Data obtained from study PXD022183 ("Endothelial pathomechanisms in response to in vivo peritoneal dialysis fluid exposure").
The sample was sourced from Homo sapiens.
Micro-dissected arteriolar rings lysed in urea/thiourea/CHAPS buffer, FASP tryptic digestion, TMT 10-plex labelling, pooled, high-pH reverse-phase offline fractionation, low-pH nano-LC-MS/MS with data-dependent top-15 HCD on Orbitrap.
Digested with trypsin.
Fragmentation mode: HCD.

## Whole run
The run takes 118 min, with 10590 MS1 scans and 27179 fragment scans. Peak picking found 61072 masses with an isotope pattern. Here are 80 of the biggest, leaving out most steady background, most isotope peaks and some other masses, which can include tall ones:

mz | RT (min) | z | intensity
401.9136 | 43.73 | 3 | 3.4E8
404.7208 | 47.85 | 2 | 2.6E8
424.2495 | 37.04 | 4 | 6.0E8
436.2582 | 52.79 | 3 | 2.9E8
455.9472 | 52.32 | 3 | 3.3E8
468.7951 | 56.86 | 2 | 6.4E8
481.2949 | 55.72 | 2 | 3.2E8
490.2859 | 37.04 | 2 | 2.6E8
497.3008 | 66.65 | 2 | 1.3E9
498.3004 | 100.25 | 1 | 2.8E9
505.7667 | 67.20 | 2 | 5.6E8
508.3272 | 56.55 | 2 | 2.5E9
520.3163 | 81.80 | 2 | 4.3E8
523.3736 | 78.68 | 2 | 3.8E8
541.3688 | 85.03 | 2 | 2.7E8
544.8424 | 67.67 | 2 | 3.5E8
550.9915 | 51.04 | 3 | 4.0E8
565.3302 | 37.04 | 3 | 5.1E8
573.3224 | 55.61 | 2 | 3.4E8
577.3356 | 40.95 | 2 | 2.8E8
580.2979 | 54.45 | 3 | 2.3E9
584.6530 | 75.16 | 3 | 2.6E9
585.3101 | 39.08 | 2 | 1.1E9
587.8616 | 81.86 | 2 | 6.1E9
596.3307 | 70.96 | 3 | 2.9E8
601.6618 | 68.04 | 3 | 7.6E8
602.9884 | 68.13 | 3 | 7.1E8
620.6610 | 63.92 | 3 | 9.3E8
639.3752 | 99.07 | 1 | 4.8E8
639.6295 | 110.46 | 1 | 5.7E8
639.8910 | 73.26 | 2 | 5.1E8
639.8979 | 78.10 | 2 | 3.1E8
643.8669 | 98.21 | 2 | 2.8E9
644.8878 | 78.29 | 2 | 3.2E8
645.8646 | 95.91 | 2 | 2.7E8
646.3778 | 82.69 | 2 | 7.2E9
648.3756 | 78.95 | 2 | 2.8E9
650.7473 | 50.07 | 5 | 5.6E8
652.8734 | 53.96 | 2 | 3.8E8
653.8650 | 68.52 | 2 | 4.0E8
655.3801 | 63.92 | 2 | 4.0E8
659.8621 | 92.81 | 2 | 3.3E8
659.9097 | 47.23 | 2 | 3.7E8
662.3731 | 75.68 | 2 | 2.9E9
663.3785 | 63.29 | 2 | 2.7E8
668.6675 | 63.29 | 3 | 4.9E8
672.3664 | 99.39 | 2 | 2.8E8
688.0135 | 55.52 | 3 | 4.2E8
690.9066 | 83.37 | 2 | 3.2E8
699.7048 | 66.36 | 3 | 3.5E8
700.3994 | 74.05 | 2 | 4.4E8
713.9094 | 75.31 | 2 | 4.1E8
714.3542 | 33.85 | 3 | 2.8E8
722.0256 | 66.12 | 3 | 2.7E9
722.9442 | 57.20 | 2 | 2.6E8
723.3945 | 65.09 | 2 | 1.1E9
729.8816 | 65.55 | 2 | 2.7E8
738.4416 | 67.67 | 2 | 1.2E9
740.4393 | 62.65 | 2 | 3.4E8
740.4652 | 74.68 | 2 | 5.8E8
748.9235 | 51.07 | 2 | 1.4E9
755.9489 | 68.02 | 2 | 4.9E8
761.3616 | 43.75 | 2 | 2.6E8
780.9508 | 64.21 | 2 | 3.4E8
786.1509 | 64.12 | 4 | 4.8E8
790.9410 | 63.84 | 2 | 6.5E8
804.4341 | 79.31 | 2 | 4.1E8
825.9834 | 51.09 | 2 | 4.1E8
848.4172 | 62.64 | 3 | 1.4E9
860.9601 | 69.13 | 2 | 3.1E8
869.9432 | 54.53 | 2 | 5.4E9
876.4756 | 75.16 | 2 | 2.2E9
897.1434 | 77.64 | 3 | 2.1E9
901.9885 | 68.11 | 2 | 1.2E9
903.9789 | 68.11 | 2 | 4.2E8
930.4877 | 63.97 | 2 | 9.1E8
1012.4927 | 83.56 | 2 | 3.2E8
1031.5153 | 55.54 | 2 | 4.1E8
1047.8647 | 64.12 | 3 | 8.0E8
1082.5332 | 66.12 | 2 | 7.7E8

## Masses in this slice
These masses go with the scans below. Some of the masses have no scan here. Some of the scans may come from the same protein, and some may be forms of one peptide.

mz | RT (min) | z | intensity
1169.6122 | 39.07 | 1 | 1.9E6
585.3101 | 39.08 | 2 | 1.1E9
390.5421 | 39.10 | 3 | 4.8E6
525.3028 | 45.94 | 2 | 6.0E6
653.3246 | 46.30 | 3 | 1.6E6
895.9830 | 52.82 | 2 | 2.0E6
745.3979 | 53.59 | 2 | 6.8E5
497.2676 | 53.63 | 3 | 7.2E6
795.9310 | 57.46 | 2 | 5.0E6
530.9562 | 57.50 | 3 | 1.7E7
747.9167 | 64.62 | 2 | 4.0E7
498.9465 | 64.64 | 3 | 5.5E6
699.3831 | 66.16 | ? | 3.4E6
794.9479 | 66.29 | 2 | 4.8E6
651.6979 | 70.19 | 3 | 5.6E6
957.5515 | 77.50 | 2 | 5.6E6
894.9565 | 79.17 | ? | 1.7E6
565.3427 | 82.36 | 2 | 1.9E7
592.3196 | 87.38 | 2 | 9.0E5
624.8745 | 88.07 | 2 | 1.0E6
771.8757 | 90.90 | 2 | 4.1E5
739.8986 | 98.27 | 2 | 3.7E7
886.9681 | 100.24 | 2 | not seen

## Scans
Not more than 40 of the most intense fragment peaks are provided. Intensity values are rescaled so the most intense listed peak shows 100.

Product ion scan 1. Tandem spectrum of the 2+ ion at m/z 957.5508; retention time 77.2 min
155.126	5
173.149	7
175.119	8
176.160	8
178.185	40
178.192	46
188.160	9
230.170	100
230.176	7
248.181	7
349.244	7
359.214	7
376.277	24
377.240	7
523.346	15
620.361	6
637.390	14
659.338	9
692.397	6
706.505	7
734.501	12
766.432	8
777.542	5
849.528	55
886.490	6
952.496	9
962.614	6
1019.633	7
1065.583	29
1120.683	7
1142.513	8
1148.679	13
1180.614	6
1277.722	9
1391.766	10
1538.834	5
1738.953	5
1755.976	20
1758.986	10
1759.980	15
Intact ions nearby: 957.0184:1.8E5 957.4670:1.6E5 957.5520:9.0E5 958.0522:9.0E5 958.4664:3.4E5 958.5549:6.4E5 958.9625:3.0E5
Fragment assignments:
230.170  intact tag
349.244  a1
376.277  y1
377.240  b1
523.346  y2
620.361  y3-NH3
637.390  y3
706.505  a2
734.501  b2
766.432  y4
849.528  b3
952.496  y6
962.614  b4
1019.633  b5
1065.583  y7
1120.683  a6
1148.679  b6
1180.614  y8
1277.722  b7
1391.766  b8
1538.834  b9
Candidates:
  [TMT6plex]-FK[TMT6plex]DLGEENFK[TMT6plex]	99%

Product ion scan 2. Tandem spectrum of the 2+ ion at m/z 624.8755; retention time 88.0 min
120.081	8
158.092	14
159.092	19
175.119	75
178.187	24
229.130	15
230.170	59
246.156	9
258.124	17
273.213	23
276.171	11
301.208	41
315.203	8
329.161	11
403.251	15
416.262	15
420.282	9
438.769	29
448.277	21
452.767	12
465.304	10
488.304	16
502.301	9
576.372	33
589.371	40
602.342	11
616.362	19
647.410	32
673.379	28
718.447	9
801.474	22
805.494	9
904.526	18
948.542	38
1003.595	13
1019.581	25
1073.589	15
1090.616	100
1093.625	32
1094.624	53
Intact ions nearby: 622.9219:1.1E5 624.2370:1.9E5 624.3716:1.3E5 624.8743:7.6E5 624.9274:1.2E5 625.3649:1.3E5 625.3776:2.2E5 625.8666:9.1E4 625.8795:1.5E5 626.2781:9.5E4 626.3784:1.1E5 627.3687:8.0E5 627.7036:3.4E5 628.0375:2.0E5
Fragment assignments:
120.081  Imm-F
158.092  y1-NH3
159.092  Imm-W
175.119  y1
229.130  y2-NH3
230.170  intact tag
246.156  y2
315.203  b4-H2O++
329.161  internal-AWA
416.262  y4
452.767  b6++
502.301  b7++
576.372  b3
602.342  y5
616.362  p-NH3++
647.410  b4
673.379  y6
904.526  b6
1003.595  b7
Candidates:
  AFK[TMT6plex]AWAVAR	99%

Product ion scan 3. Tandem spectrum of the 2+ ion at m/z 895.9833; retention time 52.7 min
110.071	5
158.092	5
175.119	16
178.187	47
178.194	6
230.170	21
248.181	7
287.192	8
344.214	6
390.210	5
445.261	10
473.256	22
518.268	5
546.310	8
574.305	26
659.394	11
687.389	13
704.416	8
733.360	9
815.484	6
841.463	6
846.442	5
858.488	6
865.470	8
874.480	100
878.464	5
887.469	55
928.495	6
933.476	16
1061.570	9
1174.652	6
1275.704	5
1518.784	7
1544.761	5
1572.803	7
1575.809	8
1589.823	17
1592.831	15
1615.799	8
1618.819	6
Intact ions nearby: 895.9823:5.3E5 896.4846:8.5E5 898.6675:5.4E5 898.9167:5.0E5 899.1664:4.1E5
Fragment assignments: no assignments
Candidates: no confident match

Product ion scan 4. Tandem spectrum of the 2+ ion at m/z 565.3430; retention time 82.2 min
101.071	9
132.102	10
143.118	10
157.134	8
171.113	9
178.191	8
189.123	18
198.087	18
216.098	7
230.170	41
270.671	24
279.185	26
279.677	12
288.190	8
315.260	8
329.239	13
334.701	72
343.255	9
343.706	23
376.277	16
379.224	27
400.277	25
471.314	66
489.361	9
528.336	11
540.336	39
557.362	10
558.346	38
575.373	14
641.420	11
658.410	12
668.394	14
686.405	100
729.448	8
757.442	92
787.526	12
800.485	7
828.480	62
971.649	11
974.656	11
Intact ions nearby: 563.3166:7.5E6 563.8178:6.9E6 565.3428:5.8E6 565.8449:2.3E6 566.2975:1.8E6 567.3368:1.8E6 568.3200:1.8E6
Fragment assignments:
101.071  Imm-Q
132.102  y1
171.113  y2-H2O
189.123  y2
198.087  internal-SQ-H2O
216.098  internal-SQ
230.170  intact tag
329.239  b1
400.277  b2
471.314  b3
540.336  b4-H2O
558.346  b4
658.410  a5
668.394  b5-H2O
686.405  b5
729.448  a6
757.442  b6
800.485  a7
828.480  b7
Candidates:
  [TMT6plex]-VAASQAALGL	99%

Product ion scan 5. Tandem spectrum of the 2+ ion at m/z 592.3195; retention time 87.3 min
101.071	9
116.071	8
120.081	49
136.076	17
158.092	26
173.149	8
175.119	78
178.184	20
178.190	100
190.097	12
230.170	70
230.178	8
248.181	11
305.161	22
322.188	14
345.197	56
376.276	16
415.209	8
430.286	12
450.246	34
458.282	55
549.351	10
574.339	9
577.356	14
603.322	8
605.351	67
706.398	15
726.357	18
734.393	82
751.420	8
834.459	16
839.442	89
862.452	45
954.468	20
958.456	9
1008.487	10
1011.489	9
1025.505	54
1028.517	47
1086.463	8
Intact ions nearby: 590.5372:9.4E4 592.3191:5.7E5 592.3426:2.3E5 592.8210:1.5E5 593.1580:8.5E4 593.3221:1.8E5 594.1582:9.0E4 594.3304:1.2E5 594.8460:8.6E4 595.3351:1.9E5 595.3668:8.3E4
Fragment assignments:
101.071  Imm-Q
120.081  Imm-F
158.092  y1-NH3
175.119  y1
230.170  intact tag
305.161  y2-NH3
322.188  y2
345.197  b1
430.286  a2
450.246  y3
458.282  b2
577.356  a3
605.351  b3
706.398  a4
726.357  y5
734.393  b4
834.459  a5
839.442  y6
862.452  b5
Candidates:
  [TMT6plex]-DLFEQFR	99%

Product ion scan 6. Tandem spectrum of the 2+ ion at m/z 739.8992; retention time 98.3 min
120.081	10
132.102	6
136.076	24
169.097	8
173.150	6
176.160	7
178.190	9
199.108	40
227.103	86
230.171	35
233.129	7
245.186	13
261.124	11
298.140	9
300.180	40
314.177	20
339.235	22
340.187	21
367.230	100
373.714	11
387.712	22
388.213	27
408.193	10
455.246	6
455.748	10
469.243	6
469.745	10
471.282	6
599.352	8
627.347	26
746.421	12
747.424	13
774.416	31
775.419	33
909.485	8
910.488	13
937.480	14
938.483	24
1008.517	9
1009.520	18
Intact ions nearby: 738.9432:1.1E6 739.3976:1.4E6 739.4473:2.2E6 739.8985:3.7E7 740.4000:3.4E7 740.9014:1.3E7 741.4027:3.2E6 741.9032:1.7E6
Fragment assignments:
120.081  Imm-F
132.102  y1
136.076  Imm-Y
230.171  intact tag
245.186  y2
298.140  internal-APE
339.235  a1
340.187  internal-PEL
367.230  b1
408.193  internal-PYF
469.243  b5++
471.282  y4
599.352  a3
627.347  b3
746.421  a4
774.416  b4
909.485  a5
937.480  b5
1008.517  b6
Candidates:
  [TMT6plex]-HPYFYAPELL	99%

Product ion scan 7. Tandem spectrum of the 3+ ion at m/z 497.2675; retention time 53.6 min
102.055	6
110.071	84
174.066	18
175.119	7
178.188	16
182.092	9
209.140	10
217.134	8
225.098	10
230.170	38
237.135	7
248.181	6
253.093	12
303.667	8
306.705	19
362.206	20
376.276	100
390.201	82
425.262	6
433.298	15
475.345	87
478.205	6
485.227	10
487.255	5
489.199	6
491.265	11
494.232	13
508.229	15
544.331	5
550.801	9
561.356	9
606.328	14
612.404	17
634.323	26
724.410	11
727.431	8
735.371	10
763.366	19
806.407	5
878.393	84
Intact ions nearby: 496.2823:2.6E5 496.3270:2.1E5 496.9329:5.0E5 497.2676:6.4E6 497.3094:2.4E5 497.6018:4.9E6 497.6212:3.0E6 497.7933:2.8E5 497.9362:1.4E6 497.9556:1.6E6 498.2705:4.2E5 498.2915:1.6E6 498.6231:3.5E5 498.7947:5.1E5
Fragment assignments:
102.055  Imm-E
110.071  Imm-H
209.140  internal-HV-CO
225.098  internal-DH-CO
230.170  intact tag
237.135  internal-HV
253.093  internal-DH
306.705  y3++
362.206  a1
376.276  y1
390.201  b1
475.345  y2
487.255  b2
489.199  internal-PFED
491.265  p-H2O+++
508.229  b6++
550.801  y7++
606.328  a3
612.404  y3
634.323  b3
727.431  y4
735.371  a4
763.366  b4
878.393  b5
Candidates:
  [TMT6plex]-C[Carbamidomethyl]PFEDHVK[TMT6plex]	99%

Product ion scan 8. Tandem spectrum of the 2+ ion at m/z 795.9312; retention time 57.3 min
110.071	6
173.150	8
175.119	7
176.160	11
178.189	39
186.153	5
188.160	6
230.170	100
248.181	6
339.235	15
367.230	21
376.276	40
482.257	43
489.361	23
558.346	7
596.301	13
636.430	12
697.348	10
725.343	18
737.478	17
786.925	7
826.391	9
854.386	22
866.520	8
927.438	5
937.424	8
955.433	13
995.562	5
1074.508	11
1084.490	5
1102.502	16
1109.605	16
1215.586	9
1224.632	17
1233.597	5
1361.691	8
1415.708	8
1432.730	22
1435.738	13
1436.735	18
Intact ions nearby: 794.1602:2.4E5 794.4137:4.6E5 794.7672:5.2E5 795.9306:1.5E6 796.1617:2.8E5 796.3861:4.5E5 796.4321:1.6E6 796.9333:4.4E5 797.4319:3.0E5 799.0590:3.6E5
Fragment assignments:
110.071  Imm-H
230.170  intact tag
339.235  a1
367.230  b1
376.276  y1
482.257  b2
489.361  y2
596.301  b3
636.430  y3
697.348  a4
725.343  b4
737.478  y4
786.925  p-H2O++
826.391  a5
854.386  b5
866.520  y5
927.438  a6
937.424  b6-H2O
955.433  b6
995.562  y6
1074.508  a7
1084.490  b7-H2O
1102.502  b7
1109.605  y7
1215.586  b8
1224.632  y8
Candidates:
  [TMT6plex]-HDNEETFLK[TMT6plex]	99%

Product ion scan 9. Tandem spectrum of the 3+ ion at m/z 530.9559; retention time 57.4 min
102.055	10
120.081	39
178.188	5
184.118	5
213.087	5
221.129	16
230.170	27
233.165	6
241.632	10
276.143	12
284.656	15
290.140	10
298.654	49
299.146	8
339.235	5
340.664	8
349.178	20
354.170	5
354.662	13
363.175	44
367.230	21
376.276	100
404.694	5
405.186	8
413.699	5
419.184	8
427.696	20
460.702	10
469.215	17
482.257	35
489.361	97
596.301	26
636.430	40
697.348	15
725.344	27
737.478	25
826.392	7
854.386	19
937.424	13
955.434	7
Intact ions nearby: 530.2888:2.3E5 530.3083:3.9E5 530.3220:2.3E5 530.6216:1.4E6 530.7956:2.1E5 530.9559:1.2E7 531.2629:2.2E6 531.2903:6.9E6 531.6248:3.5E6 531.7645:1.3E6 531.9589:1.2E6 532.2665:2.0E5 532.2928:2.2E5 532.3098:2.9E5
The same neutral mass as scan 8, at another charge and at about the same time. The peaks in common include scan 8's b3, b4, b5, b6, y1, y2, y3 and y4.
Fragment assignments:
102.055  Imm-E
120.081  Imm-F
184.118  b1++
230.170  intact tag
241.632  b2++
290.140  b3-NH3++
298.654  b3++
339.235  a1
354.170  b4-H2O++
354.662  b4-NH3++
363.175  b4++
367.230  b1
376.276  y1
419.184  b5-NH3++
427.696  b5++
469.215  b6-H2O++
482.257  b2
489.361  y2
596.301  b3
636.430  y3
697.348  a4
725.344  b4
737.478  y4
826.392  a5
854.386  b5
937.424  b6-H2O
955.434  b6
Candidates:
  [TMT6plex]-HDNEETFLK[TMT6plex]	99%

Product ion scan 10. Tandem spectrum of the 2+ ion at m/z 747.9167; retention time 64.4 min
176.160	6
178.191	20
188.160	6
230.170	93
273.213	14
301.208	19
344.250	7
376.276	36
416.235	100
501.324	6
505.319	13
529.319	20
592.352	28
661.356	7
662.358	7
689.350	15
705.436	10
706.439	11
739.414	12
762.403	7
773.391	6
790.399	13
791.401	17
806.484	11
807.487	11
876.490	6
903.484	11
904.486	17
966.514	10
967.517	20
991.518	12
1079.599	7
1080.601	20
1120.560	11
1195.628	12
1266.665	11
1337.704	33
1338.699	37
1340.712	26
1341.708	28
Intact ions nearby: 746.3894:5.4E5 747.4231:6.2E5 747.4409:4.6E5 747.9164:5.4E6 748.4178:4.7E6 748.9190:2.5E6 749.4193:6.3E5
Fragment assignments:
230.170  intact tag
273.213  a1
301.208  b1
376.276  y1
416.235  b2
501.324  a3
505.319  y2
529.319  b3
592.352  y3
661.356  a4
689.350  b4
705.436  y4
762.403  a5
790.399  b5
806.484  y5
807.487  y5 isotope
903.484  b6
966.514  y6
1079.599  y7
Candidates:
  [TMT6plex]-ADIC[Carbamidomethyl]TLSEK[TMT6plex]	99%

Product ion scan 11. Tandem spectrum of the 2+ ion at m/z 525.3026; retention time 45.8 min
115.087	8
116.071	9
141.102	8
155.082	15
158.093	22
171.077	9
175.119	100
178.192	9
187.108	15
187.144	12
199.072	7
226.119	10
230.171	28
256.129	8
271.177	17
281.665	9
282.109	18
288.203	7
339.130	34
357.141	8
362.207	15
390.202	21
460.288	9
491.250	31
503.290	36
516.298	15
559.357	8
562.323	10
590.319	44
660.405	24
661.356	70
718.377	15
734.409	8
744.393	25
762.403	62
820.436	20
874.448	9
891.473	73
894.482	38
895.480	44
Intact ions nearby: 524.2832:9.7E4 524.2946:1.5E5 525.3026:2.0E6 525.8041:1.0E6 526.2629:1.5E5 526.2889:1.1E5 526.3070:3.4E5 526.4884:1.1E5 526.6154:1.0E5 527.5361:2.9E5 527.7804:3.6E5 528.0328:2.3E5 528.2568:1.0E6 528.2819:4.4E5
Fragment assignments:
158.093  y1-NH3
175.119  y1
230.171  intact tag
271.177  y2-NH3
288.203  y2
362.207  a1
390.202  b1
460.288  y4
491.250  b2
516.298  p-H2O++
559.357  y5
562.323  a3
590.319  b3
660.405  y6
661.356  b4
734.409  a5
744.393  b5-H2O
762.403  b5
Candidates:
  [TMT6plex]-C[Carbamidomethyl]TVATLR	99%

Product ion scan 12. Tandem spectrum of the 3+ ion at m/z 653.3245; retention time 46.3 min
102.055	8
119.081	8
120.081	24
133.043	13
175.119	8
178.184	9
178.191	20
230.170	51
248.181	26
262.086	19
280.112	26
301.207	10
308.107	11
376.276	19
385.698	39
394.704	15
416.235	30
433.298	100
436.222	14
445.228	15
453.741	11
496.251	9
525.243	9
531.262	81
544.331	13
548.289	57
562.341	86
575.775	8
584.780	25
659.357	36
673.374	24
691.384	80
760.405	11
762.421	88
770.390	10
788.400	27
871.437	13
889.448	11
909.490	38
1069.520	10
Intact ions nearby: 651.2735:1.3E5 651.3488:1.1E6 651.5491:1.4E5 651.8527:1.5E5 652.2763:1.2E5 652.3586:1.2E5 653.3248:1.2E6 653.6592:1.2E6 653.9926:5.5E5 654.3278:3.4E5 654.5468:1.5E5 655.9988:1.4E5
Fragment assignments:
102.055  Imm-E
120.081  Imm-F
133.043  Imm-C(cam)
230.170  intact tag
262.086  internal-TC[Carbamidomethyl]
280.112  internal-C[Carbamidomethyl]F-CO
308.107  internal-C[Carbamidomethyl]F
376.276  y1
385.698  b5-H2O++
394.704  b5++
433.298  y2
436.222  b6-H2O++
445.228  b6++
525.243  b7++
544.331  y3-H2O
562.341  y3
659.357  b4
673.374  y4-H2O
691.384  y4
760.405  a5
762.421  y5
770.390  b5-H2O
788.400  b5
871.437  b6-H2O
889.448  b6
909.490  y6
1069.520  y7
Candidates:
  ADDK[TMT6plex]ETC[Carbamidomethyl]FAEEGK[TMT6plex]	99%

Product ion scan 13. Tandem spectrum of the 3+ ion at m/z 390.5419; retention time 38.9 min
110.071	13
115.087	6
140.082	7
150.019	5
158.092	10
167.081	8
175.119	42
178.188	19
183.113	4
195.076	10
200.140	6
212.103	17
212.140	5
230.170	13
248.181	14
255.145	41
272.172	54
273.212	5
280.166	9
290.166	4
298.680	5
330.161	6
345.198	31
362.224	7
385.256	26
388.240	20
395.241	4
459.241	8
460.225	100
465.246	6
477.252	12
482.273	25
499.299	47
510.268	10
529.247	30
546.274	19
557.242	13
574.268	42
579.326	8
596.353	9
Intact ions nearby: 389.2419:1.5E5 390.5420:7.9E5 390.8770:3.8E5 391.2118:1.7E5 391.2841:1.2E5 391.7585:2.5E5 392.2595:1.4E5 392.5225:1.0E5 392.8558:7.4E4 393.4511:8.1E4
Fragment assignments:
158.092  y1-NH3
175.119  y1
212.103  internal-NP
230.170  intact tag
255.145  y2-NH3
272.172  y2
290.166  y5-NH3++
298.680  y5++
345.198  b1
385.256  y3
460.225  b2
482.273  y4-NH3
499.299  y4
546.274  a3
557.242  b3-NH3
574.268  b3
579.326  y5-NH3
596.353  y5
Candidates:
  [TMT6plex]-DDNPNLPR	99%

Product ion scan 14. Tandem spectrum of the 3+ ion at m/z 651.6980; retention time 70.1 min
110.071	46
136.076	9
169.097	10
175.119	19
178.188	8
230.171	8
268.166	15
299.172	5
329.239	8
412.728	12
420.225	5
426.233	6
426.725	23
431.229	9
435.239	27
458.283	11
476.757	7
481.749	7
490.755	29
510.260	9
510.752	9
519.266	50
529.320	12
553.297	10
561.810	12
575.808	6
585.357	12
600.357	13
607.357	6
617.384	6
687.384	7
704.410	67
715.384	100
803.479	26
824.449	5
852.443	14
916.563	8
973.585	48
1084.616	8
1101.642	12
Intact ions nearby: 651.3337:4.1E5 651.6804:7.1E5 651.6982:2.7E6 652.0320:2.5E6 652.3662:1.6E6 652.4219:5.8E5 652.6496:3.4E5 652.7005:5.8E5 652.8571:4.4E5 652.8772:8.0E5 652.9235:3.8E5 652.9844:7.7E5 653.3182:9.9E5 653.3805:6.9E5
Fragment assignments:
110.071  Imm-H
136.076  Imm-Y
169.097  internal-PA
175.119  y1
230.171  intact tag
268.166  internal-VPA
299.172  internal-QGI
329.239  b1
420.225  y3-NH3
426.725  b6++
431.229  internal-PAVY
458.283  b2
481.749  b7-H2O++
490.755  b7++
510.260  b8-H2O++
510.752  b8-NH3++
519.266  b8++
529.320  b3
575.808  b9++
600.357  b4
607.357  y5
687.384  y6-NH3
704.410  y6
715.384  b5
803.479  y7
824.449  a6
852.443  b6
916.563  y8
973.585  y9
1084.616  y10-NH3
1101.642  y10
Candidates:
  [TMT6plex]-VEAADHQGIVPAVYVR	99%

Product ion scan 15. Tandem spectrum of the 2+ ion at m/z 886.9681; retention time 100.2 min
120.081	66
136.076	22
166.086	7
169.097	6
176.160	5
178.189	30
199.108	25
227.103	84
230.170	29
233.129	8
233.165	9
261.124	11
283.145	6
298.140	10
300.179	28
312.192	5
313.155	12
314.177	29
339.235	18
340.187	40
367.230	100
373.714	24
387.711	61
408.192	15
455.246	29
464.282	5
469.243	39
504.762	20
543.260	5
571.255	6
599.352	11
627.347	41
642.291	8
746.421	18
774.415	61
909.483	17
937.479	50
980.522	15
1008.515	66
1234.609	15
Against scan 6, the neutral mass is about 294.14 Da heavier. Shared peaks include that scan's b1, b3, b4, b5 and b6.
Fragment assignments:
120.081  Imm-F
136.076  Imm-Y
166.086  y1
169.097  internal-AP
199.108  internal-PE-CO
227.103  internal-PE
230.170  intact tag
233.129  internal-PY-CO
261.124  internal-PY
298.140  internal-APE
313.155  y2
339.235  a1
340.187  internal-PEL
367.230  b1
408.192  internal-PYF
464.282  b2
504.762  b6++
571.255  internal-PYFY
599.352  a3
627.347  b3
642.291  internal-PYFYA
746.421  a4
774.415  b4
909.483  a5
937.479  b5
980.522  a6
1008.515  b6
1234.609  b8
Candidates:
  [TMT6plex]-HPYFYAPELLFF	99%

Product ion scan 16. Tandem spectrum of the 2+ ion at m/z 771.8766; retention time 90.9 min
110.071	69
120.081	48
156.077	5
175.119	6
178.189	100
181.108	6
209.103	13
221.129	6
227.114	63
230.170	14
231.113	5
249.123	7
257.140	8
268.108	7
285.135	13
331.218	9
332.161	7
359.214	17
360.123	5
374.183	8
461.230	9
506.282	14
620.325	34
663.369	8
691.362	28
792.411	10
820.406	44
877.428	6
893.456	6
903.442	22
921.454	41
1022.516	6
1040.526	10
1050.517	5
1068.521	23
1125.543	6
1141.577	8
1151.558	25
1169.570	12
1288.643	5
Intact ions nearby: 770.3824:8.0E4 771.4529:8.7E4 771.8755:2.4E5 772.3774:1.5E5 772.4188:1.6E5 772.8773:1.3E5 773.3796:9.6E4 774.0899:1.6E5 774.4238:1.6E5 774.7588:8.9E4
Fragment assignments:
110.071  Imm-H
120.081  Imm-F
209.103  y2-H2O
221.129  internal-TF-CO
227.114  y2
230.170  intact tag
231.113  internal-TF-H2O
249.123  internal-TF
257.140  internal-FH-CO
285.135  internal-FH
331.218  a1
359.214  b1
374.183  y3
506.282  b2
620.325  b3
663.369  a4
691.362  b4
792.411  a5
820.406  b5
893.456  a6
903.442  b6-H2O
921.454  b6
1040.526  a7
1050.517  b7-H2O
1068.521  b7
1141.577  a8
1151.558  b8-H2O
1169.570  b8
Candidates:
  [TMT6plex]-EFNAETFTFHA	99%

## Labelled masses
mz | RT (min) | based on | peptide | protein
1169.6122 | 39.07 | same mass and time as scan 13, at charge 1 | [TMT6plex]-DDNPNLPR | ALB
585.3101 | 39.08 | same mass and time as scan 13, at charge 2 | [TMT6plex]-DDNPNLPR | ALB
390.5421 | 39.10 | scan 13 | [TMT6plex]-DDNPNLPR | ALB
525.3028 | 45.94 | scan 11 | [TMT6plex]-C[Carbamidomethyl]TVATLR | ALB
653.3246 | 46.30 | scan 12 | ADDK[TMT6plex]ETC[Carbamidomethyl]FAEEGK[TMT6plex] | ALB
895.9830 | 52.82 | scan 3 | unknown | -
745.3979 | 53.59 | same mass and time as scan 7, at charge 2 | [TMT6plex]-C[Carbamidomethyl]PFEDHVK[TMT6plex] | ALB
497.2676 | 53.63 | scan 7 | [TMT6plex]-C[Carbamidomethyl]PFEDHVK[TMT6plex] | ALB
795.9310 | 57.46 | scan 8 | [TMT6plex]-HDNEETFLK[TMT6plex] | ALB
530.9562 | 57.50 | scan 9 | [TMT6plex]-HDNEETFLK[TMT6plex] | ALB
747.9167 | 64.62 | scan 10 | [TMT6plex]-ADIC[Carbamidomethyl]TLSEK[TMT6plex] | ALB
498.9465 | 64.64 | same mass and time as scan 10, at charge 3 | [TMT6plex]-ADIC[Carbamidomethyl]TLSEK[TMT6plex] | ALB
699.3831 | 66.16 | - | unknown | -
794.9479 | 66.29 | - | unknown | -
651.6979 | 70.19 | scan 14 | [TMT6plex]-VEAADHQGIVPAVYVR | SPTA1
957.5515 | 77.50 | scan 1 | [TMT6plex]-FK[TMT6plex]DLGEENFK[TMT6plex] | ALB
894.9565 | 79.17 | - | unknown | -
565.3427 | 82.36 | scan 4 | [TMT6plex]-VAASQAALGL | ALB
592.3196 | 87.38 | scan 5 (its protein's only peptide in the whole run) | [TMT6plex]-DLFEQFR | DYM (rests on one peptide)
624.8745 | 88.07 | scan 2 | AFK[TMT6plex]AWAVAR | ALB
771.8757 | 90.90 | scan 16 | [TMT6plex]-EFNAETFTFHA | ALB
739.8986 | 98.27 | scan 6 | [TMT6plex]-HPYFYAPELL | ALB
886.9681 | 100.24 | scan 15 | [TMT6plex]-HPYFYAPELLFF | ALB

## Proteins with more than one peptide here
- Scans 1, 2, 4, 6, 7, 8, 9, 10, 11, 12, 13, 15 and 16: 12 peptides of Albumin (ALB, P02768). These scans cover residues 35-44, 58-65, 99-105, 131-138, 152-160, 170-181, 234-242, 525-543, 585-597 and 600-609 of its 609 residues.